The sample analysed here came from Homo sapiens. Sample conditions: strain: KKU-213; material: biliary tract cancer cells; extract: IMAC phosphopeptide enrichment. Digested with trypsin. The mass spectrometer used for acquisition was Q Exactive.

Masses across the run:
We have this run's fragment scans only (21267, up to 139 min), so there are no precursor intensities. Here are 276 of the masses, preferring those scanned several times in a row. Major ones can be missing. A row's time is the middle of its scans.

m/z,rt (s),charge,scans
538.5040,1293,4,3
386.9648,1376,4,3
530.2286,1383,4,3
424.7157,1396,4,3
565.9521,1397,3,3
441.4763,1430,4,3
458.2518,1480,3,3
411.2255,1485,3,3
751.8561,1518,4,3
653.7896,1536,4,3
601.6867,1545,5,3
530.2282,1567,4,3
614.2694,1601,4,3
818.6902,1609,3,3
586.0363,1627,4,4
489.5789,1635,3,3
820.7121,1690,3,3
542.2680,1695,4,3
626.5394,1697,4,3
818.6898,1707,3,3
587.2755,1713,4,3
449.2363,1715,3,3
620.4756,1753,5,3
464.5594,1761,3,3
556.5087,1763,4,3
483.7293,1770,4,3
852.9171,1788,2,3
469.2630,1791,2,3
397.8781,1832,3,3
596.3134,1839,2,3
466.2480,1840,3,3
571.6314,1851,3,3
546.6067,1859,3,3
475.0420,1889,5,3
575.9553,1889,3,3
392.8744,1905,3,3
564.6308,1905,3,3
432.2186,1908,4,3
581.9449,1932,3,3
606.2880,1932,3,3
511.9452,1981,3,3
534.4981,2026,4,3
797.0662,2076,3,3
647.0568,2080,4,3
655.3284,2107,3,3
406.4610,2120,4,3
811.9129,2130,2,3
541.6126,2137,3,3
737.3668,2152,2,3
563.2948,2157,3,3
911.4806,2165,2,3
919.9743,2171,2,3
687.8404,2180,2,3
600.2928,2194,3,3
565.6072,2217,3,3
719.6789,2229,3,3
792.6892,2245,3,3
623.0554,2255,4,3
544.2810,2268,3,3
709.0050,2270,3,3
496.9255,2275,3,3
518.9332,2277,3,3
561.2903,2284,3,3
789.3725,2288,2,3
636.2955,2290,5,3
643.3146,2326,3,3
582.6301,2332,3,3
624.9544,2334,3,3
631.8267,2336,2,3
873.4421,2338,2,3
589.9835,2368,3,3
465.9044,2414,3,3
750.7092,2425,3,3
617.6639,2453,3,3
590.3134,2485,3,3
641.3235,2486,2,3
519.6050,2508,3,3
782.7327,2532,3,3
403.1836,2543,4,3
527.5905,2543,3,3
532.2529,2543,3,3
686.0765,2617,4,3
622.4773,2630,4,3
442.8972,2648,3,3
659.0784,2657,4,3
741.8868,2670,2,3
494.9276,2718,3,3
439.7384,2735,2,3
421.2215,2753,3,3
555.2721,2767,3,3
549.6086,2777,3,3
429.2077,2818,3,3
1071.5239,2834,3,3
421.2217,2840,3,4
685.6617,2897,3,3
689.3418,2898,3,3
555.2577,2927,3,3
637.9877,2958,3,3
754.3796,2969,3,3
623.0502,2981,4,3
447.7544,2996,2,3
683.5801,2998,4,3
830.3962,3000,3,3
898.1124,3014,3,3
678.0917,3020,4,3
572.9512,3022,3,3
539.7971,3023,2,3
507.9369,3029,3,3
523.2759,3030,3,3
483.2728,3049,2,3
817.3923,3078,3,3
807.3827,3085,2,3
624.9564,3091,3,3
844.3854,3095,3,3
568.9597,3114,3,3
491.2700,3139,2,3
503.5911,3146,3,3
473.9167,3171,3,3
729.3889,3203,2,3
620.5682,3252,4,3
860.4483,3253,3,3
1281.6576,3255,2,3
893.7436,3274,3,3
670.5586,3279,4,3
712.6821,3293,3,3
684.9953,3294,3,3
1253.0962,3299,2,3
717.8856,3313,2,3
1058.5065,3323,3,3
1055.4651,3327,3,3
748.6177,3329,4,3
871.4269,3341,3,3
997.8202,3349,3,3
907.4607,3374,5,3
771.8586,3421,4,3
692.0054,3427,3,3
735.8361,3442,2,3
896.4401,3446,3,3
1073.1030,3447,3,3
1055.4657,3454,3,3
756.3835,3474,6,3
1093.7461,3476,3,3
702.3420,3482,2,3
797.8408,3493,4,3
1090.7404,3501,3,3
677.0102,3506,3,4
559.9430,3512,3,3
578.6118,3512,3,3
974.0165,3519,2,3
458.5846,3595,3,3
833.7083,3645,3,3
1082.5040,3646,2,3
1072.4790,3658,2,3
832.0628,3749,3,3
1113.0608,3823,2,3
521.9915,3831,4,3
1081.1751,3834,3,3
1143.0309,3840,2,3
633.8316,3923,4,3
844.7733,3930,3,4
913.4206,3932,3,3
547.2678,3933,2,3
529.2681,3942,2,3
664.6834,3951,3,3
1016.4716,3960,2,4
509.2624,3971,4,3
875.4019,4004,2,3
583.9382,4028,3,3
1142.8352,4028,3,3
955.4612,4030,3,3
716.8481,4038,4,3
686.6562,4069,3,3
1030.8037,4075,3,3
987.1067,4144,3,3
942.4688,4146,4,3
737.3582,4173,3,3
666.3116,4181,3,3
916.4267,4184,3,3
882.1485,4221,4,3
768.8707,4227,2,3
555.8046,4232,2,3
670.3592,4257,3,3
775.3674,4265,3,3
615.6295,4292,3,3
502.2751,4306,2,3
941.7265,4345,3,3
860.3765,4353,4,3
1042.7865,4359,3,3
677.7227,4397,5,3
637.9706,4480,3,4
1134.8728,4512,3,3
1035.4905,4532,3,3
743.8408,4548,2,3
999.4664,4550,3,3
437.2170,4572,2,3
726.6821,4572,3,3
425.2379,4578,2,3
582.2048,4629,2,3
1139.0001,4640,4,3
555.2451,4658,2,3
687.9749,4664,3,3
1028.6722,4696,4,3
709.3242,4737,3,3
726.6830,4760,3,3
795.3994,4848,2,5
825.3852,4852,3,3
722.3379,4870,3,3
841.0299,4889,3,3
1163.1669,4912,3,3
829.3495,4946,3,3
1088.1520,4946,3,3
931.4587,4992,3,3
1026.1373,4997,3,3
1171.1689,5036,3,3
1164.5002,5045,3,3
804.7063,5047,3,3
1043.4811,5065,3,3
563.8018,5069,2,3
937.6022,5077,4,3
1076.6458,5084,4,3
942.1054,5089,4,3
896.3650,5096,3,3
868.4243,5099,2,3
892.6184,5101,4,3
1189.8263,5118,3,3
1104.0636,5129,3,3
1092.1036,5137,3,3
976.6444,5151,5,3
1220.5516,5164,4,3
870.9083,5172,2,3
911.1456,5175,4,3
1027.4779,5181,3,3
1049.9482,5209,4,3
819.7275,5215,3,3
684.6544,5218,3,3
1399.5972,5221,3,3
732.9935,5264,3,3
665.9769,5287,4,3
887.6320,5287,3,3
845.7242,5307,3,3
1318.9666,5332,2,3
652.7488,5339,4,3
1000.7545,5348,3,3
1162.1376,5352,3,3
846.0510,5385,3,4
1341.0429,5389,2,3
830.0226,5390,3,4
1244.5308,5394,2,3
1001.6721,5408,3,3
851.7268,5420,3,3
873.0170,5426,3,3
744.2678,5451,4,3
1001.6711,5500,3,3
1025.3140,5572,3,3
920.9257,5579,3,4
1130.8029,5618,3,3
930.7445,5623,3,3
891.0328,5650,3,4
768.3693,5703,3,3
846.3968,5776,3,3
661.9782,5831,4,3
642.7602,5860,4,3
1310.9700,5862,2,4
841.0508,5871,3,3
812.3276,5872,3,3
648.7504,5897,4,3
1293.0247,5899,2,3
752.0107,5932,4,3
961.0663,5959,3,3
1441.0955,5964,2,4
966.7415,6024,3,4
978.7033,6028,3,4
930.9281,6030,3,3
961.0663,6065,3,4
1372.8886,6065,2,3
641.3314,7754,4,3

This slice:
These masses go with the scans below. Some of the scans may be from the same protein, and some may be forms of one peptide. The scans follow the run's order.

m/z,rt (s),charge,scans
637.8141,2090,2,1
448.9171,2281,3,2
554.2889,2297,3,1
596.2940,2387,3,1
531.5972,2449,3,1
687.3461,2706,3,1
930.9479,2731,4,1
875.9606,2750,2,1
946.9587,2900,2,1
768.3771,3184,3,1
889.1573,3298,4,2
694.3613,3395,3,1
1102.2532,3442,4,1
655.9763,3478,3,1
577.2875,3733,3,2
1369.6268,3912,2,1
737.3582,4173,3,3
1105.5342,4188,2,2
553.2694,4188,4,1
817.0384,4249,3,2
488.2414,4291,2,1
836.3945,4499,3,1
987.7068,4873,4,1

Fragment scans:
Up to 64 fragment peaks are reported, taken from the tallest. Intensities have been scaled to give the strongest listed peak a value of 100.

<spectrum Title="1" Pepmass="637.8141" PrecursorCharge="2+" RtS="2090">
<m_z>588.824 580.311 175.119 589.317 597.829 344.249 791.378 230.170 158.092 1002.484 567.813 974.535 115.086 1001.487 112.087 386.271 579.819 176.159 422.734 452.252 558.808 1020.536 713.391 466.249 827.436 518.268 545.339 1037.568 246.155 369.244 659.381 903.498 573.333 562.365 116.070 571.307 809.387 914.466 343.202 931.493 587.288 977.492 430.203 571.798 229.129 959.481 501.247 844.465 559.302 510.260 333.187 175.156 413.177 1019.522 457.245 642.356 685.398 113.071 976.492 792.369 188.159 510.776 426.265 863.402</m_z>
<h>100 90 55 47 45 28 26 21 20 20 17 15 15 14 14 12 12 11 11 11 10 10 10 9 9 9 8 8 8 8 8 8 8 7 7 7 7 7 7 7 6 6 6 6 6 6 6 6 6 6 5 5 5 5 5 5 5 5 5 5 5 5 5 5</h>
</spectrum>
Peptide candidates:
1. (+229.16)-RGFS(+79.97)ANSAR: 99%
From: Keratin, type II cytoskeletal 6A (KRT6A, P02538) (or a close relative), a common contaminant
Matched peaks: 175.119 is y1 +R, 246.155 is y2 +A, 333.187 is y3 +S, 518.268 is y5 +AN, 386.271 is b1 +(+229.16)-R, 158.092 is y1-NH3, 229.129 is y2-NH3, 430.203 is y4-NH3, 587.288 is y6-H3PO4, 791.378 is y8-H3PO4, 426.265 is b2-NH3, 573.333 is b3-NH3, 659.381 is b4-H3PO4, 844.465 is b6-H3PO4, 422.734 is b6-H3PO4++, 931.493 is b7-H3PO4, 466.249 is b7-H3PO4++, 562.365 is a3, 588.824 is parent-H3PO4++, 112.087 is imm R-NH3, 230.170 is tag ion

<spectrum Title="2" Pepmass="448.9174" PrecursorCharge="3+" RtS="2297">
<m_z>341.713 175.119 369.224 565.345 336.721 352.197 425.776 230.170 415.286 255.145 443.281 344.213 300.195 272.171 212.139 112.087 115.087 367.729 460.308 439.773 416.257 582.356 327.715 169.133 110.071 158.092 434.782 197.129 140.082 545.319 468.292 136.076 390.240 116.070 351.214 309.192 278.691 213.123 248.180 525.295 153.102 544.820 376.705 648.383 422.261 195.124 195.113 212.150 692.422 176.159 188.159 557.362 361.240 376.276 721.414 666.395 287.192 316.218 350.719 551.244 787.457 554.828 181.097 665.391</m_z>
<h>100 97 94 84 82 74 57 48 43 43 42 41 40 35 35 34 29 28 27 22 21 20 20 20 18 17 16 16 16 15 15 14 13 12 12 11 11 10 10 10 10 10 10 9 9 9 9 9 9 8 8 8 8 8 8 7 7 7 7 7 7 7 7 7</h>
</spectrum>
Peptide candidates:
1. (+229.16)-GGVRT(+79.97)PVPPR: 99%
From: Nucleolar and spindle-associated protein 1 (NUSAP1, Q9BXS6)
Matched peaks: 175.119 is y1 +R, 272.171 is y2 +P, 369.224 is y3 +P, 468.292 is y4 +V, 565.345 is y5 +P, 287.192 is b1 +(+229.16)-G, 344.213 is b2 +G, 443.281 is b3 +V, 300.195 is b4++ +R, 158.092 is y1-NH3, 255.145 is y2-NH3, 351.214 is y3-H2O, 352.197 is y3-NH3, 648.383 is y6-H3PO4, 582.356 is b4-NH3, 341.713 is b5-H3PO4++, 390.240 is b6-H3PO4++, 439.773 is b7-H3PO4++, 316.218 is a2, 415.286 is a3, 416.257 is parent-H3PO4+++, 169.133 is int. PV-CO, 195.113 is int. PP, 197.129 is int. PV, 112.087 is imm R-NH3, 230.170 is tag ion

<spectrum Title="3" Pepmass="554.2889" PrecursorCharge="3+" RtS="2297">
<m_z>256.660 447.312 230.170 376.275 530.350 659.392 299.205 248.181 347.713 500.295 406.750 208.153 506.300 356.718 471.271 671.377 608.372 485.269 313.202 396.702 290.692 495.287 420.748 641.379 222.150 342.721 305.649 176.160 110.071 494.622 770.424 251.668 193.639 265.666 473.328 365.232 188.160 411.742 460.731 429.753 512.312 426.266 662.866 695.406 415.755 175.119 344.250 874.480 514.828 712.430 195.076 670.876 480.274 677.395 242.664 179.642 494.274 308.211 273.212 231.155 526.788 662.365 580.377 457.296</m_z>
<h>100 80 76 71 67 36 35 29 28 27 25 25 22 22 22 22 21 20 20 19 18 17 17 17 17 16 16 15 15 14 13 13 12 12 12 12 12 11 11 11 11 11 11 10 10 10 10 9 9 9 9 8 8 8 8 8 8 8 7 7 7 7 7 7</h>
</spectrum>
Peptide candidates:
1. (+229.16)-RGS(+79.97)LSQEM(+15.99)AK(+229.16): 98%
From: Biorientation of chromosomes in cell division protein 1-like 1 (BOD1L1, Q8NFC6)
Matched peaks: 376.275 is y1 +K(+229.16), 447.312 is y2 +A, 193.639 is b1++ +(+229.16)-R, 222.150 is b2++ +G, 305.649 is b3++ +S(+79.97), 530.350 is y3-CH4SO, 659.392 is y4-CH4SO, 874.480 is y6-CH4SO, 426.266 is b2-NH3, 512.312 is b3-H3PO4, 256.660 is b3-H3PO4++, 313.202 is b4-H3PO4++, 712.430 is b5-H3PO4, 356.718 is b5-H3PO4++, 396.702 is b5-H2O++, 420.748 is b6-H3PO4++, 460.731 is b6-H2O++, 485.269 is b7-H3PO4++, 230.170 is tag ion

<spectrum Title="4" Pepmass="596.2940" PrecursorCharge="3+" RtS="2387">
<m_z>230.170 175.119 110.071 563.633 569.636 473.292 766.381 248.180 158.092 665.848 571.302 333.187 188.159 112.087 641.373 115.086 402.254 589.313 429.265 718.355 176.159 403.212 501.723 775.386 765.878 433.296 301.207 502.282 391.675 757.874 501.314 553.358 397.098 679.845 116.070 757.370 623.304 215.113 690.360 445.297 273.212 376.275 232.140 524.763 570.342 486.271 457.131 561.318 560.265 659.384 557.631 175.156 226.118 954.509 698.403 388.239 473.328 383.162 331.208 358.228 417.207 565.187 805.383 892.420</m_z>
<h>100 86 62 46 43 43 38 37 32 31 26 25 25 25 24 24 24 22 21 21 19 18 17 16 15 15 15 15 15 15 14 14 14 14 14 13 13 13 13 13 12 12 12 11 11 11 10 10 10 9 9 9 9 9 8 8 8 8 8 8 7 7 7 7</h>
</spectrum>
Peptide candidates:
1. (+229.16)-GTGGSESSRAS(+79.97)GLVGR: 98%
From: SUN domain-containing protein 2 (SUN2, Q9UH99)
Matched peaks: 175.119 is y1 +R, 232.140 is y2 +G, 331.208 is y3 +V, 501.314 is y5 +GL, 388.239 is b2 +(+229.16)-GT, 502.282 is b4 +GG, 589.313 is b5 +S, 718.355 is b6 +E, 805.383 is b7 +S, 892.420 is b8 +S, 524.763 is b9++ +R, 158.092 is y1-NH3, 215.113 is y2-NH3, 641.373 is y7-H3PO4, 486.271 is y10-H3PO4++, 571.302 is b5-H2O, 623.304 is b12-H3PO4++, 679.845 is b13-H3PO4++, 561.318 is a5, 690.360 is a6, 563.633 is parent-H3PO4+++, 112.087 is imm R-NH3, 230.170 is tag ion

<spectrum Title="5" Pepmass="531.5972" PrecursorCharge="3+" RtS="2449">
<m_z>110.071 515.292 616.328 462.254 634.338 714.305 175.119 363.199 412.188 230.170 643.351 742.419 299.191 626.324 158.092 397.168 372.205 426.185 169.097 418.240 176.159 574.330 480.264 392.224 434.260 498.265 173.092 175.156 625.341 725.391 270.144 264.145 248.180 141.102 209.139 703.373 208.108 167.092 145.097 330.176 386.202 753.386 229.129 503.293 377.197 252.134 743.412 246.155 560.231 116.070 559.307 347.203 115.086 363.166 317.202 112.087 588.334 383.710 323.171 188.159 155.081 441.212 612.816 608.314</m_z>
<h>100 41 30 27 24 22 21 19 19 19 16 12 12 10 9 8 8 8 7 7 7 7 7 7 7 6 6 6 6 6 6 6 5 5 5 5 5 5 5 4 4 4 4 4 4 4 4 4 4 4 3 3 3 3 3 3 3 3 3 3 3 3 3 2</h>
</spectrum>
Peptide candidates:
1. (+229.16)-S(+79.97)YPGHVQPATAR: 99%
From: Protein Hook homolog 3 (HOOK3, Q86VS8)
Matched peaks: 175.119 is y1 +R, 246.155 is y2 +A, 347.203 is y3 +T, 418.240 is y4 +A, 515.292 is y5 +P, 643.351 is y6 +Q, 742.419 is y7 +V, 397.168 is b1 +(+229.16)-S(+79.97), 560.231 is b2 +Y, 714.305 is b4 +PG, 426.185 is b5++ +H, 158.092 is y1-NH3, 229.129 is y2-NH3, 330.176 is y3-NH3, 498.265 is y5-NH3, 625.341 is y6-H2O, 626.324 is y6-NH3, 725.391 is y7-NH3, 363.199 is y7-NH3++, 462.254 is b2-H3PO4, 559.307 is b3-H3PO4, 616.328 is b4-H3PO4, 753.386 is b5-H3PO4, 377.197 is b5-H3PO4++, 141.102 is int. PA-CO, 145.097 is int. AT-CO, 155.081 is int. PG, 169.097 is int. PA, 173.092 is int. AT, 252.134 is int. PAT-H2O, 270.144 is int. PAT, 110.071 is imm H, 112.087 is imm R-NH3, 230.170 is tag ion

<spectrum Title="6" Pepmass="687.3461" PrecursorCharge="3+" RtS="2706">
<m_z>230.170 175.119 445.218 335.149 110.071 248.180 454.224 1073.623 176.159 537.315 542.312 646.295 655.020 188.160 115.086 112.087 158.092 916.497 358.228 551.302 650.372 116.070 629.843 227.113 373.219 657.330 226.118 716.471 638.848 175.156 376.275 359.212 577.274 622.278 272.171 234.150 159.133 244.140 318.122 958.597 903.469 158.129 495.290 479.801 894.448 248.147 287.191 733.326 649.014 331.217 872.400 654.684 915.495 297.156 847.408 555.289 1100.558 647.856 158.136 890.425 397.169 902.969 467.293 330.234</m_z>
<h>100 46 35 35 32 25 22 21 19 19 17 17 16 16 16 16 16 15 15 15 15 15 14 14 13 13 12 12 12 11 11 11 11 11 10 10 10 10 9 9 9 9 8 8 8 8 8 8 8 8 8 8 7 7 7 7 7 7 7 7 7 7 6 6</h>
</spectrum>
Peptide candidates:
1. (+229.16)-EK(+229.16)LEN(+0.98)S(+79.97)RSLEC(+57.02)R: 85%
2. anything else: 15%
From: EH domain-binding protein 1 (EHBP1, Q8NDI1)
Matched peaks: 175.119 is y1 +R, 335.149 is y2 +C(+57.02), 577.274 is y4 +LE, 359.212 is b1 +(+229.16)-E, 716.471 is b2 +K(+229.16), 958.597 is b4 +LE, 479.801 is b4++, 1073.623 is b5 +N(+0.98), 537.315 is b5++, 158.092 is y1-NH3, 318.122 is y2-NH3, 646.295 is y5-H2O, 445.218 is y7-H3PO4++, 331.217 is a1, 654.684 is parent-H3PO4+++, 112.087 is imm R-NH3, 230.170 is tag ion, 655.020 is parent-H3PO4+++ isotope

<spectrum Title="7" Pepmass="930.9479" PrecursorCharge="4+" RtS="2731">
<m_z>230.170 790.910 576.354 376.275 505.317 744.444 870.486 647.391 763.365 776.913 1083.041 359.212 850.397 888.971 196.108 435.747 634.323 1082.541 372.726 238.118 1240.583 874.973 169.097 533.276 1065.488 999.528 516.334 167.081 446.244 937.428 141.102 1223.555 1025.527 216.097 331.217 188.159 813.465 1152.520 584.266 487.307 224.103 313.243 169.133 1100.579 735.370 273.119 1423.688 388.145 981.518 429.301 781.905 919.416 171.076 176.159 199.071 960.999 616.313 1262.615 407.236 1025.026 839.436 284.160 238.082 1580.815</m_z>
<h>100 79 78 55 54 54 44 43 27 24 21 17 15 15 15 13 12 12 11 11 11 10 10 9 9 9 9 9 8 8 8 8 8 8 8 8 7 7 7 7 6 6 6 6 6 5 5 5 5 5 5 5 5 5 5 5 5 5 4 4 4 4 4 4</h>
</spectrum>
Peptide candidates:
1. (+229.16)-ESSTESSQSAK(+229.16)PVSGQDTSGNTEGS(+79.97)PAAEK(+229.16): 99%
From: Chloride channel CLIC-like protein 1 (CLCC1, Q96S66)
Matched peaks: 376.275 is y1 +K(+229.16), 505.317 is y2 +E, 576.354 is y3 +A, 647.391 is y4 +A, 744.444 is y5 +P, 372.726 is y5++, 359.212 is b1 +(+229.16)-E, 446.244 is b2 +S, 533.276 is b3 +S, 634.323 is b4 +T, 763.365 is b5 +E, 850.397 is b6 +S, 937.428 is b7 +S, 1065.488 is b8 +Q, 1152.520 is b9 +S, 1223.555 is b10 +A, 1580.815 is b11 +K(+229.16), 790.910 is b11++, 839.436 is b12++ +P, 888.971 is b13++ +V, 960.999 is b15++ +SG, 1025.026 is b16++ +Q, 1082.541 is b17++ +D, 487.307 is y2-H2O, 813.465 is y6-H3PO4, 407.236 is y6-H3PO4++, 870.486 is y7-H3PO4, 435.747 is y7-H3PO4++, 999.528 is y8-H3PO4, 1100.579 is y9-H3PO4, 616.313 is b4-H2O, 919.416 is b7-H2O, 781.905 is b11-H2O++, 331.217 is a1, 735.370 is a5, 141.102 is int. PA-CO, 169.097 is int. PA, 216.097 is int. SQ, 273.119 is int. SGQ, 284.160 is int. PVS, 388.145 is int. SGQD, 429.301 is int. AK(+229.16), 516.334 is int. SAK(+229.16), 584.266 is int. PVSGQD, 230.170 is tag ion, 1025.527 is b16++ isotope, 1083.041 is b17++ isotope

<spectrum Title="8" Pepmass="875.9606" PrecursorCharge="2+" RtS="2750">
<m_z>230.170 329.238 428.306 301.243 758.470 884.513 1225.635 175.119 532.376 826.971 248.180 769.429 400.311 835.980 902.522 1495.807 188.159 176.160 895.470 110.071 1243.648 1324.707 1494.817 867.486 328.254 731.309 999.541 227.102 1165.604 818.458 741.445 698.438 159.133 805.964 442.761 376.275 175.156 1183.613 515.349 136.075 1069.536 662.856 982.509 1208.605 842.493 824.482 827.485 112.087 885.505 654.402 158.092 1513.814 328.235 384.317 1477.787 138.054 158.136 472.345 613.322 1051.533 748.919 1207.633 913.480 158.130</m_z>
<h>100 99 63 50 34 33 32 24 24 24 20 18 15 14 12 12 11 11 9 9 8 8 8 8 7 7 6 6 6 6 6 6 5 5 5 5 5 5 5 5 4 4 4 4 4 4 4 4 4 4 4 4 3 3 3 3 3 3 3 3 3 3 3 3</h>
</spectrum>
Peptide candidates:
1. (+229.16)-VVPEDGS(+79.97)PEK(+229.16)R: 99%
From: A-kinase anchor protein 17A (AKAP17A, Q02040)
Matched peaks: 175.119 is y1 +R, 532.376 is y2 +K(+229.16), 758.470 is y4 +PE, 329.238 is b1 +(+229.16)-V, 428.306 is b2 +V, 654.402 is b4 +PE, 769.429 is b5 +D, 158.092 is y1-NH3, 515.349 is y2-NH3, 741.445 is y4-NH3, 827.485 is y5-H3PO4, 884.513 is y6-H3PO4, 442.761 is y6-H3PO4++, 999.541 is y7-H3PO4, 1225.635 is y9-H3PO4, 613.322 is y9-H3PO4++, 1324.707 is y10-H3PO4, 662.856 is y10-H3PO4++, 895.470 is b7-H3PO4, 301.243 is a1, 400.311 is a2, 826.971 is parent-H3PO4++, 227.102 is int. PE, 112.087 is imm R-NH3, 230.170 is tag ion

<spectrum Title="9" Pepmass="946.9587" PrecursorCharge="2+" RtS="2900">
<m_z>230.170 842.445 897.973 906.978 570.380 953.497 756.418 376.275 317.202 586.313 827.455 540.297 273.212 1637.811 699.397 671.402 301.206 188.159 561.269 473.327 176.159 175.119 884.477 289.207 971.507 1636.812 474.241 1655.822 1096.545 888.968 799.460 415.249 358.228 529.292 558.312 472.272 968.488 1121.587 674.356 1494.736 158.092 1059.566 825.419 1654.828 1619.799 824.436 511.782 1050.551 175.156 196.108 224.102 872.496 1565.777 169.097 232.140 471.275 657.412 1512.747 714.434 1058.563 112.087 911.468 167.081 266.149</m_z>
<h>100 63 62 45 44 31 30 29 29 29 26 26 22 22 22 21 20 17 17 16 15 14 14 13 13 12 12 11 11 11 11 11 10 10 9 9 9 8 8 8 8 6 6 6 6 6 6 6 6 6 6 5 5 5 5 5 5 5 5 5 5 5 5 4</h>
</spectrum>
Peptide candidates:
1. (+229.16)-AGGGGGLGAGS(+79.97)PALSGGQGR: 99%
From: Ras-related protein Rab-12 (RAB12, Q6IQ22)
Matched peaks: 175.119 is y1 +R, 232.140 is y2 +G, 474.241 is y5 +GGQ, 561.269 is y6 +S, 674.356 is y7 +L, 842.445 is y9 +PA, 301.206 is b1 +(+229.16)-A, 358.228 is b2 +G, 415.249 is b3 +G, 472.272 is b4 +G, 529.292 is b5 +G, 586.313 is b6 +G, 699.397 is b7 +L, 756.418 is b8 +G, 827.455 is b9 +A, 884.477 is b10 +G, 158.092 is y1-NH3, 824.436 is y9-H2O, 825.419 is y9-NH3, 911.468 is y10-H3PO4, 968.488 is y11-H3PO4, 1096.545 is y13-H3PO4, 1494.736 is y19-H3PO4, 953.497 is b11-H3PO4, 1050.551 is b12-H3PO4, 1121.587 is b13-H3PO4, 273.212 is a1, 671.402 is a7, 799.460 is a9, 897.973 is parent-H3PO4++, 169.097 is int. PA, 112.087 is imm R-NH3, 230.170 is tag ion

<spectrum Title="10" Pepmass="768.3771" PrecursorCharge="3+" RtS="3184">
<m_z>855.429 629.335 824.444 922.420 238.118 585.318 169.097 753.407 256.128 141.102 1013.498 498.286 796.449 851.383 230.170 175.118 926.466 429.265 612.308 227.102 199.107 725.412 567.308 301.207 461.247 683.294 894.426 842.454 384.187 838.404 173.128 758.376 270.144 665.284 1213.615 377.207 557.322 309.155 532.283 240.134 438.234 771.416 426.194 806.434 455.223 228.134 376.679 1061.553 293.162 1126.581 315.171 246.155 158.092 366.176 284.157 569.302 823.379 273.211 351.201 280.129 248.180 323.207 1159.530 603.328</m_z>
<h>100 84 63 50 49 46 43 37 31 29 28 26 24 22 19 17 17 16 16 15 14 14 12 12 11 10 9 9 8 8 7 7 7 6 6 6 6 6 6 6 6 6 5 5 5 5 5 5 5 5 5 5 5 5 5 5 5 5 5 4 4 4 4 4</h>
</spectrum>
Peptide candidates:
1. (+229.16)-AQS(+79.97)SPAAPASLSAPEPASQAR: 65%
2. (+229.16)-AQSS(+79.97)PAAPASLSAPEPASQAR: 30%
These differ only in where the modification sits.
From: Histone deacetylase 7 (HDAC7, Q8WUI4)
Matched peaks for the first candidate: 175.118 is y1 +R, 246.155 is y2 +A, 461.247 is y4 +SQ, 532.283 is y5 +A, 629.335 is y6 +P, 315.171 is y6++, 758.376 is y7 +E, 855.429 is y8 +P, 926.466 is y9 +A, 1013.498 is y10 +S, 1126.581 is y11 +L, 1213.615 is y12 +S, 301.207 is b1 +(+229.16)-A, 429.265 is b2 +Q, 683.294 is b4 +S(+79.97)S, 851.383 is b6 +PA, 922.420 is b7 +A, 158.092 is y1-NH3, 612.308 is y6-NH3, 838.404 is y8-NH3, 455.223 is y9-NH3++, 498.286 is b3-H3PO4, 585.318 is b4-H3PO4, 665.284 is b4-H2O, 753.407 is b6-H3PO4, 824.444 is b7-H3PO4, 1159.530 is b10-H2O, 273.211 is a1, 894.426 is a7, 141.102 is int. PA-CO, 169.097 is int. PA, 199.107 is int. PE-CO, 227.102 is int. PE, 238.118 is int. SPA-H2O, 240.134 is int. PAA, 256.128 is int. SPA, 384.187 is int. PASQ, 230.170 is tag ion

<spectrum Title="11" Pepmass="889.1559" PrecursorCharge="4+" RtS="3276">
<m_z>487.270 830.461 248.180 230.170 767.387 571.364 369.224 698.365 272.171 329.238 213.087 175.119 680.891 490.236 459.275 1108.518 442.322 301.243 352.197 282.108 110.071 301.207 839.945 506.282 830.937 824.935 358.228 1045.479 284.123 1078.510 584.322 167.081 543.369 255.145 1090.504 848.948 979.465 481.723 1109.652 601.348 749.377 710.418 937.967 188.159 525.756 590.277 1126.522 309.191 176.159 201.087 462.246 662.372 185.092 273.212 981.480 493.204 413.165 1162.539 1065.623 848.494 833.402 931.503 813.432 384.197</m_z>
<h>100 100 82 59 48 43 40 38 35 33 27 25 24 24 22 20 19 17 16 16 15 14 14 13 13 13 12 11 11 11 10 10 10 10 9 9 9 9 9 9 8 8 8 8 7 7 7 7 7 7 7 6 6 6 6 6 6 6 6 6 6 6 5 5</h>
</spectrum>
Peptide candidates: not identified

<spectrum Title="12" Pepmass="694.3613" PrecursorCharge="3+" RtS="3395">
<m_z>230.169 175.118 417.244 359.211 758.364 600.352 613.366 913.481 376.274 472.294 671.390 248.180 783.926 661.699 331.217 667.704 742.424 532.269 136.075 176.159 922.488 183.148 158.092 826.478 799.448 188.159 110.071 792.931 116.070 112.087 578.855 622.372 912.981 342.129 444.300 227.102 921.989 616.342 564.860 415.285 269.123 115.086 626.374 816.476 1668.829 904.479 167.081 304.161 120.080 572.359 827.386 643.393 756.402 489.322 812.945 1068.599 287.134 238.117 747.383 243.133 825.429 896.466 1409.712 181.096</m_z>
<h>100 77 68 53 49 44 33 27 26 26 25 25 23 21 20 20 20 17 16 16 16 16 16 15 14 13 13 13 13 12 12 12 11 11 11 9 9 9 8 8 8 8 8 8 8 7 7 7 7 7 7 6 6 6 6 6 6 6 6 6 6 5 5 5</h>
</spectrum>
Peptide candidates:
1. (+229.16)-ELQAAGK(+229.16)S(+79.97)PEDLER: 99%
From: Glucose-6-phosphate isomerase (GPI, P06744)
Matched peaks: 175.118 is y1 +R, 304.161 is y2 +E, 417.244 is y3 +L, 532.269 is y4 +D, 758.364 is y6 +PE, 359.211 is b1 +(+229.16)-E, 472.294 is b2 +L, 600.352 is b3 +Q, 671.390 is b4 +A, 742.424 is b5 +A, 799.448 is b6 +G, 578.855 is b7++ +K(+229.16), 158.092 is y1-NH3, 287.134 is y2-NH3, 827.386 is y7-H3PO4, 756.402 is y12-H3PO4++, 812.945 is y13-H3PO4++, 613.366 is b8-H3PO4++, 783.926 is b11-H3PO4++, 331.217 is a1, 444.300 is a2, 572.359 is a3, 643.393 is a4, 661.699 is parent-H3PO4+++, 227.102 is int. PE, 243.133 is int. LE, 342.129 is int. PED, 415.285 is int. GK(+229.16), 112.087 is imm R-NH3, 230.169 is tag ion

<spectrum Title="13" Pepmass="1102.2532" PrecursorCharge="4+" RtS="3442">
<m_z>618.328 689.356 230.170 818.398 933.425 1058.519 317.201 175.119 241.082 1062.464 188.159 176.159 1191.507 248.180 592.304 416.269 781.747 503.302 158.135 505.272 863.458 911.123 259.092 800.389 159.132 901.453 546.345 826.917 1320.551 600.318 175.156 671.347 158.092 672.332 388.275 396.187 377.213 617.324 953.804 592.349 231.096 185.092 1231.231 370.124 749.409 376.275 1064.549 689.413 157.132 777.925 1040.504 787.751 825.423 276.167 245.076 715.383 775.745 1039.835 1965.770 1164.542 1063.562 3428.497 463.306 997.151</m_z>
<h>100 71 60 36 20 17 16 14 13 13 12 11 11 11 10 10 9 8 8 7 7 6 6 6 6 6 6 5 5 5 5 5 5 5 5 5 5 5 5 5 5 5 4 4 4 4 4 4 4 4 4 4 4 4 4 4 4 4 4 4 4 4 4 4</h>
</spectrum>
Peptide candidates:
1. (+229.16)-SVSDPVEDK(+229.16)K(+229.16)EQES(+79.97)DEEEEEEEEDEPSGATTR: 90%
From: Biorientation of chromosomes in cell division protein 1-like 1 (BOD1L1, Q8NFC6)
Matched peaks: 175.119 is y1 +R, 276.167 is y2 +T, 377.213 is y3 +T, 505.272 is y5 +GA, 592.304 is y6 +S, 689.356 is y7 +P, 818.398 is y8 +E, 933.425 is y9 +D, 1062.464 is y10 +E, 1191.507 is y11 +E, 1320.551 is y12 +E, 1965.770 is y17, 317.201 is b1 +(+229.16)-S, 416.269 is b2 +V, 503.302 is b3 +S, 618.328 is b4 +D, 715.383 is b5 +P, 1058.519 is b8 +VED, 158.092 is y1-NH3, 671.347 is y7-H2O, 672.332 is y7-NH3, 800.389 is y8-H2O, 600.318 is b4-H2O, 1040.504 is b8-H2O, 388.275 is a2, 185.092 is int. PS, 231.096 is int. EE-CO, 241.082 is int. EE-H2O, 245.076 is int. ED, 259.092 is int. EE, 230.170 is tag ion

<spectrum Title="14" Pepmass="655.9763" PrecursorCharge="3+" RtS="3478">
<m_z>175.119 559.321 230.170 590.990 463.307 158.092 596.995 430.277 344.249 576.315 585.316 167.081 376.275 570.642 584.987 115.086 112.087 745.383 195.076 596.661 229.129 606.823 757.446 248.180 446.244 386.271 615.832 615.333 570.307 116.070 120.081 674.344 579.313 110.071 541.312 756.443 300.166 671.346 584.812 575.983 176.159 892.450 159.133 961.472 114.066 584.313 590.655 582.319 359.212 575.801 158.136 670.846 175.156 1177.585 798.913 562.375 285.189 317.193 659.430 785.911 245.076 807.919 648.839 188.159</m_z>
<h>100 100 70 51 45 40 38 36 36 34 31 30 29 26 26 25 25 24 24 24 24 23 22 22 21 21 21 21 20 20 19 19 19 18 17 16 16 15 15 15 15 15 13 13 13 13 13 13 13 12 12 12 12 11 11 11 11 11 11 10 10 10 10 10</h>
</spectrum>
Peptide candidates:
1. (+229.16)-RS(+79.97)RPTS(+79.97)FADELAAR: 55%
2. (+229.16)-RSRPT(+79.97)S(+79.97)FADELAAR: 40%
These differ only in where the modification sits.
From: WASH complex subunit 2A (WASHC2A, Q641Q2) (or a close relative)
Matched peaks for the first candidate: 175.119 is y1 +R, 317.193 is y3 +AA, 430.277 is y4 +L, 559.321 is y5 +E, 674.344 is y6 +D, 745.383 is y7 +A, 892.450 is y8 +F, 386.271 is b1 +(+229.16)-R, 158.092 is y1-NH3, 229.129 is y2-NH3, 300.166 is y3-NH3, 541.312 is y5-H2O, 961.472 is y9-H3PO4, 112.087 is imm R-NH3, 120.081 is imm F, 230.170 is tag ion

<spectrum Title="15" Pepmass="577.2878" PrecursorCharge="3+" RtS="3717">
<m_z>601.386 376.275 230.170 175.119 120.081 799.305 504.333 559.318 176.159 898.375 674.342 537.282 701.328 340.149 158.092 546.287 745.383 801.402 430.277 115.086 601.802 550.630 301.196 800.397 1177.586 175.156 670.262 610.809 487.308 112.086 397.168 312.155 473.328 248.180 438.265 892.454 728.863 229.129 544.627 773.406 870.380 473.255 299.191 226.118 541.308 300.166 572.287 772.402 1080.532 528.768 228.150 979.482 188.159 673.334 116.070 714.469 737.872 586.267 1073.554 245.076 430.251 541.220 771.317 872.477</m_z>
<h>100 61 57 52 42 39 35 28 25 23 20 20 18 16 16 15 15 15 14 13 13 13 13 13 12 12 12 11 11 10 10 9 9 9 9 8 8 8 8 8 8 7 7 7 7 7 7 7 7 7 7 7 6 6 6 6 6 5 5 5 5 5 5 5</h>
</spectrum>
Peptide candidates:
1. (+229.16)-S(+79.97)RPTSFADELAAR: 99%
From: WASH complex subunit 2A (WASHC2A, Q641Q2) (or a close relative)
Matched peaks: 175.119 is y1 +R, 430.277 is y4 +LAA, 559.318 is y5 +E, 674.342 is y6 +D, 745.383 is y7 +A, 892.454 is y8 +F, 979.482 is y9 +S, 1080.532 is y10 +T, 1177.586 is y11 +P, 397.168 is b1 +(+229.16)-S(+79.97), 586.267 is b8++, 158.092 is y1-NH3, 229.129 is y2-NH3, 300.166 is y3-NH3, 541.308 is y5-H2O, 228.150 is b2-H3PO4++, 1073.554 is b8-H3PO4, 537.282 is b8-H3PO4++, 601.802 is b9-H3PO4++, 544.627 is parent-H3PO4+++, 112.086 is imm R-NH3, 120.081 is imm F, 230.170 is tag ion

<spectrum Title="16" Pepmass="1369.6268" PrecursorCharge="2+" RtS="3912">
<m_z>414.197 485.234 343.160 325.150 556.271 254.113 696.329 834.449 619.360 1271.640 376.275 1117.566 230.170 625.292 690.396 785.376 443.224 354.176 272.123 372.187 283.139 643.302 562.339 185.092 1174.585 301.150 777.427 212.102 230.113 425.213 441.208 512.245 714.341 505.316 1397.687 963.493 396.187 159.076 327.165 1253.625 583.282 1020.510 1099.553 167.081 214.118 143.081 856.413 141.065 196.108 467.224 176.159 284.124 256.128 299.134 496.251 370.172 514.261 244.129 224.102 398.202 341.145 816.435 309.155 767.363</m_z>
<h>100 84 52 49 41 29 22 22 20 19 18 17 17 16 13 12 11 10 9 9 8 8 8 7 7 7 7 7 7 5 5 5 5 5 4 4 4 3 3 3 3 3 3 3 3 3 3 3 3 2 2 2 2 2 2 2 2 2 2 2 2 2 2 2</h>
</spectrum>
Peptide candidates:
1. (+42.01)-AASAAAASAAAASAASGS(+79.97)PGPGEGSAGGEK(+229.16): 95%
From: Transcription intermediary factor 1-beta (TRIM28, Q13263)
Matched peaks: 376.275 is y1 +K(+229.16), 505.316 is y2 +E, 562.339 is y3 +G, 619.360 is y4 +G, 690.396 is y5 +A, 777.427 is y6 +S, 834.449 is y7 +G, 963.493 is y8 +E, 1020.510 is y9 +G, 1117.566 is y10 +P, 1174.585 is y11 +G, 1271.640 is y12 +P, 185.092 is b2 +(+42.01)-AA, 272.123 is b3 +S, 343.160 is b4 +A, 414.197 is b5 +A, 485.234 is b6 +A, 556.271 is b7 +A, 643.302 is b8 +S, 714.341 is b9 +A, 785.376 is b10 +A, 856.413 is b11 +A, 816.435 is y7-H2O, 1099.553 is y10-H2O, 1253.625 is y12-H2O, 1397.687 is y14-H3PO4, 167.081 is b2-H2O, 254.113 is b3-H2O, 325.150 is b4-H2O, 396.187 is b5-H2O, 467.224 is b6-H2O, 625.292 is b8-H2O, 696.329 is b9-H2O, 767.363 is b10-H2O, 244.129 is a3, 141.065 is int. AS-H2O, 143.081 is int. AA, 159.076 is int. AS, 212.102 is int. GPG, 214.118 is int. AAA, 230.113 is int. ASA, 284.124 is int. PGE, 301.150 is int. ASAA, 309.155 is int. PGPG, 341.145 is int. GPGE, 230.170 is tag ion

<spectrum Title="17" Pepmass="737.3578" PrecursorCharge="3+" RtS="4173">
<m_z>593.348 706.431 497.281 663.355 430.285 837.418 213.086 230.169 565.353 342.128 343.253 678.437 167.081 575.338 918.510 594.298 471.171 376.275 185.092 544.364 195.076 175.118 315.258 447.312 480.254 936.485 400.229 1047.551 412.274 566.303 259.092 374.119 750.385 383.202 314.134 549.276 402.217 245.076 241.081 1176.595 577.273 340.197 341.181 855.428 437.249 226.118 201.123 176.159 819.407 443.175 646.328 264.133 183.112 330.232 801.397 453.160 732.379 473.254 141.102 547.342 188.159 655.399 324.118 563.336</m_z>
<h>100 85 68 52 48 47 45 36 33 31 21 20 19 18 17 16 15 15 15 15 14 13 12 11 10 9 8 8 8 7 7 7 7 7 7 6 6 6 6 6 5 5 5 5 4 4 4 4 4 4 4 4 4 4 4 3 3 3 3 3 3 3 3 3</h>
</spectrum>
Peptide candidates:
1. (+229.16)-ISYIPDEEVSSPS(+79.97)PPQR: 98%
From: Insulin-like growth factor 2 mRNA-binding protein 2 (IGF2BP2, Q9Y6M1)
Matched peaks: 175.118 is y1 +R, 400.229 is y3 +PQ, 497.281 is y4 +P, 343.253 is b1 +(+229.16)-I, 430.285 is b2 +S, 593.348 is b3 +Y, 706.431 is b4 +I, 918.510 is b6 +PD, 1047.551 is b7 +E, 1176.595 is b8 +E, 383.202 is y3-NH3, 480.254 is y4-NH3, 566.303 is y5-H3PO4, 663.355 is y6-H3PO4, 750.385 is y7-H3PO4, 837.418 is y8-H3PO4, 936.485 is y9-H3PO4, 412.274 is b2-H2O, 575.338 is b3-H2O, 315.258 is a1, 565.353 is a3, 678.437 is a4, 167.081 is int. SP-H2O, 185.092 is int. SP, 213.086 is int. PD, 226.118 is int. PQ, 241.081 is int. EE-H2O, 245.076 is int. DE, 259.092 is int. EE, 324.118 is int. PDE-H2O, 342.128 is int. PDE, 374.119 is int. DEE, 471.171 is int. PDEE, 230.169 is tag ion

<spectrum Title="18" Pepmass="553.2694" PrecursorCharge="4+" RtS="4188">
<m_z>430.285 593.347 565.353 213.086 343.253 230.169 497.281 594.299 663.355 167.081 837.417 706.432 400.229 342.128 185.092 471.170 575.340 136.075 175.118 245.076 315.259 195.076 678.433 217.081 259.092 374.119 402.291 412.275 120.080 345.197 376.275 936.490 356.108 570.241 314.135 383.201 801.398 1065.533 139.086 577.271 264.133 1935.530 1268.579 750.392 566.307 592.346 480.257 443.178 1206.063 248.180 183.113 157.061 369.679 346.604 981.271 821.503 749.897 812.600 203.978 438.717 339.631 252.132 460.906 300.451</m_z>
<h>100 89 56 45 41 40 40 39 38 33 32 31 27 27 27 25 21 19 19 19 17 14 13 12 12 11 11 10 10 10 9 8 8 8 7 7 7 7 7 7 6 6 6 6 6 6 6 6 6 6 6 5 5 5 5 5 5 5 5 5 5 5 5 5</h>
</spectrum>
Same neutral mass as scan 17, at another charge and at about the same time. Recurring here: scan 17's b1, b2, b3, b4, y1, y3 and y4.
Peptide candidates:
1. (+229.16)-ISYIPDEEVSSPS(+79.97)PPQR: 98%
From: Insulin-like growth factor 2 mRNA-binding protein 2 (IGF2BP2, Q9Y6M1)
Matched peaks: 175.118 is y1 +R, 400.229 is y3 +PQ, 497.281 is y4 +P, 343.253 is b1 +(+229.16)-I, 430.285 is b2 +S, 593.347 is b3 +Y, 706.432 is b4 +I, 383.201 is y3-NH3, 480.257 is y4-NH3, 566.307 is y5-H3PO4, 663.355 is y6-H3PO4, 750.392 is y7-H3PO4, 837.417 is y8-H3PO4, 936.490 is y9-H3PO4, 1065.533 is y10-H3PO4, 412.275 is b2-H2O, 575.340 is b3-H2O, 315.259 is a1, 402.291 is a2, 565.353 is a3, 678.433 is a4, 167.081 is int. SP-H2O, 185.092 is int. SP, 213.086 is int. PD, 217.081 is int. DE-CO, 245.076 is int. DE, 259.092 is int. EE, 342.128 is int. PDE, 356.108 is int. DEE-H2O, 374.119 is int. DEE, 471.170 is int. PDEE, 570.241 is int. PDEEV, 136.075 is imm Y, 230.169 is tag ion

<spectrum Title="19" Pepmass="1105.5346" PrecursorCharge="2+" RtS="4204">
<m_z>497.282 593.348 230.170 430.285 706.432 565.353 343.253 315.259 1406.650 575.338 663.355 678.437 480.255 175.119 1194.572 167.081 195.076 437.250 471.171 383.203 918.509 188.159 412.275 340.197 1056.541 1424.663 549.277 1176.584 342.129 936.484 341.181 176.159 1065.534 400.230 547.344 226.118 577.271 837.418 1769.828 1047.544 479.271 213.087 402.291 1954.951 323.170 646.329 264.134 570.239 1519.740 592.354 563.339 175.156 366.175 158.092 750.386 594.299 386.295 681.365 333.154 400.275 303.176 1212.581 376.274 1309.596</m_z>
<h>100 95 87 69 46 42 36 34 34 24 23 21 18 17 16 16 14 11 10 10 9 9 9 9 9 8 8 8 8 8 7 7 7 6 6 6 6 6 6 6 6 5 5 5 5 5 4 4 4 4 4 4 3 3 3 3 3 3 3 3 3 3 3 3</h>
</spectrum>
Peptide candidates:
1. (+229.16)-ISYIPDEEVSSPS(+79.97)PPQR: 50%
2. (+229.16)-ISYIPDEEVSS(+79.97)PSPPQR: 45%
3. (+229.16)-ISYIPDEEVS(+79.97)SPSPPQR: 5%
These differ only in where the modification sits.
From: Insulin-like growth factor 2 mRNA-binding protein 2 (IGF2BP2, Q9Y6M1)
Matched peaks for the first candidate: 175.119 is y1 +R, 303.176 is y2 +Q, 400.230 is y3 +P, 497.282 is y4 +P, 343.253 is b1 +(+229.16)-I, 430.285 is b2 +S, 593.348 is b3 +Y, 706.432 is b4 +I, 918.509 is b6 +PD, 1047.544 is b7 +E, 158.092 is y1-NH3, 383.203 is y3-NH3, 479.271 is y4-H2O, 480.255 is y4-NH3, 663.355 is y6-H3PO4, 750.386 is y7-H3PO4, 837.418 is y8-H3PO4, 936.484 is y9-H3PO4, 1065.534 is y10-H3PO4, 1194.572 is y11-H3PO4, 1309.596 is y12-H3PO4, 1406.650 is y13-H3PO4, 1519.740 is y14-H3PO4, 1769.828 is y16-H3PO4, 412.275 is b2-H2O, 575.338 is b3-H2O, 315.259 is a1, 402.291 is a2, 565.353 is a3, 678.437 is a4, 1056.541 is parent-H3PO4++, 213.087 is int. PD, 226.118 is int. PQ, 323.170 is int. PPQ, 342.129 is int. PDE, 471.171 is int. PDEE, 570.239 is int. PDEEV, 230.170 is tag ion

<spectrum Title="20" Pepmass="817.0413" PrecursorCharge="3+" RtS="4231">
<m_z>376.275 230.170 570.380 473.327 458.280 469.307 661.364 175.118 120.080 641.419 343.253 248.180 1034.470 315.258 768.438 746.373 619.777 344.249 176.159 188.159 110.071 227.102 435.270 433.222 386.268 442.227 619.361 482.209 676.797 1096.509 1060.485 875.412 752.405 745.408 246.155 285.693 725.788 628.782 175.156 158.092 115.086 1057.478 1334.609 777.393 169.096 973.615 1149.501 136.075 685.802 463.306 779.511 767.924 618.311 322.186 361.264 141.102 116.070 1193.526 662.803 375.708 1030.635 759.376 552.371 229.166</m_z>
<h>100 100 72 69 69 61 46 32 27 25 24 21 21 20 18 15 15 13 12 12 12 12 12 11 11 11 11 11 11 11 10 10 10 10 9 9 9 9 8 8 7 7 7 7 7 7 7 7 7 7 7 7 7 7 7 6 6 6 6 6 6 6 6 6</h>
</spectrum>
Peptide candidates:
1. (+229.16)-RT(+79.97)PS(+79.97)DDEEDNLFAPPK(+229.16): 99%
From: WASH complex subunit 2A (WASHC2A, Q641Q2) (or a close relative)
Matched peaks: 376.275 is y1 +K(+229.16), 473.327 is y2 +P, 570.380 is y3 +P, 285.693 is y3++, 641.419 is y4 +A, 386.268 is b1 +(+229.16)-R, 552.371 is y3-H2O, 469.307 is b2-H3PO4, 482.209 is b6-H3PO4++, 725.788 is b10-H3PO4++, 120.080 is imm F, 230.170 is tag ion

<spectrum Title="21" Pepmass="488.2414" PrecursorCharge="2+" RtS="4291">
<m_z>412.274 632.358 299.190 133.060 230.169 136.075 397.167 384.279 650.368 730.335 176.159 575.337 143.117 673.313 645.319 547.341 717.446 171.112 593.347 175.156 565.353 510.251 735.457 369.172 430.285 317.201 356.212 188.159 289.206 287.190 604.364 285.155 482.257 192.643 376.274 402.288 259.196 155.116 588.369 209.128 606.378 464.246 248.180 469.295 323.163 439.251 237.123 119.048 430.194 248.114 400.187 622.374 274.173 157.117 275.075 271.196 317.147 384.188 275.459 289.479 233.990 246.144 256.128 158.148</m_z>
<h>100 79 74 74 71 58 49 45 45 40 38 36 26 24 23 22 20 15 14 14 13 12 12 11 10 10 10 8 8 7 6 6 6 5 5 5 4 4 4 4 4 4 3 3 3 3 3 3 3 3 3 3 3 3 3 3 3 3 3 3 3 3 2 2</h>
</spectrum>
Peptide candidates:
1. (+229.16)-S(+79.97)LYGLGG: 98%
From: Keratin, type II cytoskeletal 6A (KRT6A, P02538) (or a close relative), a common contaminant
Matched peaks: 133.060 is y2 +GG, 246.144 is y3 +L, 397.167 is b1 +(+229.16)-S(+79.97), 510.251 is b2 +L, 673.313 is b3 +Y, 730.335 is b4 +G, 285.155 is y4-H2O, 412.274 is b2-H3PO4, 575.337 is b3-H3PO4, 632.358 is b4-H3PO4, 369.172 is a1, 482.257 is a2, 645.319 is a3, 439.251 is parent-H3PO4++, 143.117 is int. GL-CO, 171.112 is int. GL, 136.075 is imm Y, 230.169 is tag ion

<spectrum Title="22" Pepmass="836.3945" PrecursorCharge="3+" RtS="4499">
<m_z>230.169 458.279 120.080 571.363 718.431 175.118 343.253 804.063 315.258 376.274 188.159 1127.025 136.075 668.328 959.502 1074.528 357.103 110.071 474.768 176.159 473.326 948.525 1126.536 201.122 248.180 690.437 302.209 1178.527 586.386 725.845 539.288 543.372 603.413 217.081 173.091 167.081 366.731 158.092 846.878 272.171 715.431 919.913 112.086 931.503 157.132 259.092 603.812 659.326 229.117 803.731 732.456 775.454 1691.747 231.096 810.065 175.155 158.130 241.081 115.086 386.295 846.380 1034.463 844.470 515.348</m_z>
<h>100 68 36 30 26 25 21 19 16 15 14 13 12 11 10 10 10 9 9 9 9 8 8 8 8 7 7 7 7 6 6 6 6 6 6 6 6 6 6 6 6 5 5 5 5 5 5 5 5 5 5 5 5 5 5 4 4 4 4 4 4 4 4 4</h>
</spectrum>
Peptide candidates:
1. (+229.16)-IDLFGS(+79.97)DDEEESEEAK(+229.16)R: 99%
From: Elongation factor 1-beta (EEF1B2, P24534)
Matched peaks: 175.118 is y1 +R, 603.413 is y3 +AK(+229.16), 302.209 is y3++, 732.456 is y4 +E, 366.731 is y4++, 948.525 is y6 +SE, 474.768 is y6++, 539.288 is y7++ +E, 603.812 is y8++ +E, 668.328 is y9++ +E, 725.845 is y10++ +D, 343.253 is b1 +(+229.16)-I, 458.279 is b2 +D, 571.363 is b3 +L, 718.431 is b4 +F, 775.454 is b5 +G, 158.092 is y1-NH3, 515.348 is y2-NH3, 586.386 is y3-NH3, 715.431 is y4-NH3, 931.503 is y6-NH3, 659.326 is y9-H2O++, 1691.747 is y13-H3PO4, 846.380 is y13-H3PO4++, 919.913 is y14-H3PO4++, 844.470 is b6-H3PO4, 959.502 is b7-H3PO4, 1074.528 is b8-H3PO4, 315.258 is a1, 543.372 is a3, 690.437 is a4, 803.731 is parent-H3PO4+++, 201.122 is int. DL-CO, 217.081 is int. ES, 229.117 is int. DL, 231.096 is int. EE-CO, 241.081 is int. EE-H2O, 259.092 is int. EE, 112.086 is imm R-NH3, 120.080 is imm F, 230.169 is tag ion, 846.878 is y13-H3PO4++ isotope

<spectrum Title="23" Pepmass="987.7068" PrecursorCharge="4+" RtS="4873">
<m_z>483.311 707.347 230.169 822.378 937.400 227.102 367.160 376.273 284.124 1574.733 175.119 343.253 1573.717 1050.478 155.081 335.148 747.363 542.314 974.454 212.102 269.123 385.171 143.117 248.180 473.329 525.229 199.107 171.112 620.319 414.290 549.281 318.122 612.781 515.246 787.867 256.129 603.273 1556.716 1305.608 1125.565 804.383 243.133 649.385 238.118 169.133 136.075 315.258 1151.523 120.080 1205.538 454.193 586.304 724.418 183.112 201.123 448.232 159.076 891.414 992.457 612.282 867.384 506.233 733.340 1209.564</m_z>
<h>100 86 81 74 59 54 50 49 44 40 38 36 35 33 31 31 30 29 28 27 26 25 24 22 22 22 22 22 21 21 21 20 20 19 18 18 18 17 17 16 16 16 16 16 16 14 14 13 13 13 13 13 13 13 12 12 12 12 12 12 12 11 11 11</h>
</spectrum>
Peptide candidates:
1. (+229.16)-LAS(+79.97)PSGS(+79.97)TSSGLEVVAPEGTSAPGGGPGTLDDSATIC(+57.02)R: 35%
2. (+229.16)-LAS(+79.97)PS(+79.97)GSTSSGLEVVAPEGTSAPGGGPGTLDDSATIC(+57.02)R: 25%
3. (+229.16)-LAS(+79.97)PSGST(+79.97)SSGLEVVAPEGTSAPGGGPGTLDDSATIC(+57.02)R: 10%
4. (+229.16)-LAS(+79.97)PSGSTSS(+79.97)GLEVVAPEGTSAPGGGPGTLDDSATIC(+57.02)R: 10%
5. anything else: 20%
These differ only in where the modification sits.
From: Transcription intermediary factor 1-beta (TRIM28, Q13263), if the peptide is right
Matched peaks for the first candidate: 175.119 is y1 +R, 335.148 is y2 +C(+57.02), 448.232 is y3 +I, 549.281 is y4 +T, 620.319 is y5 +A, 707.347 is y6 +S, 822.378 is y7 +D, 937.400 is y8 +D, 1050.478 is y9 +L, 1151.523 is y10 +T, 1305.608 is y12 +PG, 1573.717 is y16, 343.253 is b1 +(+229.16)-L, 414.290 is b2 +A, 318.122 is y2-NH3, 483.311 is b3-H3PO4, 747.363 is b5-H2O, 724.418 is b6-H3PO4, 804.383 is b6-H2O, 891.414 is b7-H3PO4, 992.457 is b8-H3PO4, 315.258 is a1, 143.117 is int. GL-CO, 155.081 is int. PG, 159.076 is int. GT, 171.112 is int. GL, 199.107 is int. PE-CO, 212.102 is int. PGG, 227.102 is int. PE, 238.118 is int. SAP-H2O, 243.133 is int. LE, 256.129 is int. SAP, 269.123 is int. PGGG, 284.124 is int. PEG, 385.171 is int. PEGT, 230.169 is tag ion, 1574.733 is y16 isotope

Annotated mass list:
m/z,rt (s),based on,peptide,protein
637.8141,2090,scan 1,(+229.16)-RGFS(+79.97)ANSAR,"KRT6A (or a close relative), a contaminant"
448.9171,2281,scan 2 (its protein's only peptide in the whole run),(+229.16)-GGVRT(+79.97)PVPPR,NUSAP1 (rests on one peptide)
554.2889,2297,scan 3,(+229.16)-RGS(+79.97)LSQEM(+15.99)AK(+229.16),BOD1L1
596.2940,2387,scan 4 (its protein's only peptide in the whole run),(+229.16)-GTGGSESSRAS(+79.97)GLVGR,SUN2 (rests on one peptide)
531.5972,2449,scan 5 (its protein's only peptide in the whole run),(+229.16)-S(+79.97)YPGHVQPATAR,HOOK3 (rests on one peptide)
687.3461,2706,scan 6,(+229.16)-EK(+229.16)LEN(+0.98)S(+79.97)RSLEC(+57.02)R,EHBP1
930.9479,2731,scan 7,(+229.16)-ESSTESSQSAK(+229.16)PVSGQDTSGNTEGS(+79.97)PAAEK(+229.16),CLCC1
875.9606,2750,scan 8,(+229.16)-VVPEDGS(+79.97)PEK(+229.16)R,AKAP17A
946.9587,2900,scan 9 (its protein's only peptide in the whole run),(+229.16)-AGGGGGLGAGS(+79.97)PALSGGQGR,RAB12 (rests on one peptide)
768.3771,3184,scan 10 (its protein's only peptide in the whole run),(+229.16)-AQS(+79.97)SPAAPASLSAPEPASQAR (site uncertain),HDAC7 (rests on one peptide)
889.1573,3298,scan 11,no label,-
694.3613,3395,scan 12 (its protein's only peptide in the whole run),(+229.16)-ELQAAGK(+229.16)S(+79.97)PEDLER,GPI (rests on one peptide)
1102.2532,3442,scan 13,(+229.16)-SVSDPVEDK(+229.16)K(+229.16)EQES(+79.97)DEEEEEEEEDEPSGATTR,BOD1L1
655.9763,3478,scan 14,(+229.16)-RS(+79.97)RPTS(+79.97)FADELAAR (site uncertain),WASHC2A (or a close relative)
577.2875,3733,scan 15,(+229.16)-S(+79.97)RPTSFADELAAR,WASHC2A (or a close relative)
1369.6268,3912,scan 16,(+42.01)-AASAAAASAAAASAASGS(+79.97)PGPGEGSAGGEK(+229.16),TRIM28
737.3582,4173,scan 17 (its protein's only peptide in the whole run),(+229.16)-ISYIPDEEVSSPS(+79.97)PPQR,IGF2BP2 (rests on one peptide)
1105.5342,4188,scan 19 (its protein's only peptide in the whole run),(+229.16)-ISYIPDEEVSSPS(+79.97)PPQR (site uncertain),IGF2BP2 (rests on one peptide)
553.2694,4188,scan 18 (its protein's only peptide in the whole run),(+229.16)-ISYIPDEEVSSPS(+79.97)PPQR,IGF2BP2 (rests on one peptide)
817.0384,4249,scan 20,(+229.16)-RT(+79.97)PS(+79.97)DDEEDNLFAPPK(+229.16),WASHC2A (or a close relative)
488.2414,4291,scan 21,(+229.16)-S(+79.97)LYGLGG,"KRT6A (or a close relative), a contaminant"
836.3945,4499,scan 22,(+229.16)-IDLFGS(+79.97)DDEEESEEAK(+229.16)R,EEF1B2
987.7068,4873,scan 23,(+229.16)-LAS(+79.97)PSGS(+79.97)TSSGLEVVAPEGTSAPGGGPGTLDDSATIC(+57.02)R (only a guess),"TRIM28, if the peptide is right"

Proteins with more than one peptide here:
- Scans 1 and 21: 2 peptides of Keratin, type II cytoskeletal 6A (KRT6A, P02538), a common contaminant. These scans cover residues 16-24 and 60-66 of its 564 residues. Each could also come from a close relative.
- Scans 3 and 13: 2 peptides of Biorientation of chromosomes in cell division protein 1-like 1 (BOD1L1, Q8NFC6). These scans cover residues 1075-1084 and 2973-3004 of its 3051 residues.
- Scans 14, 15 and 20: 3 peptides of WASH complex subunit 2A (WASHC2A, Q641Q2). These scans cover residues 283-296 and 330-345 of its 1341 residues. Each could also come from a close relative.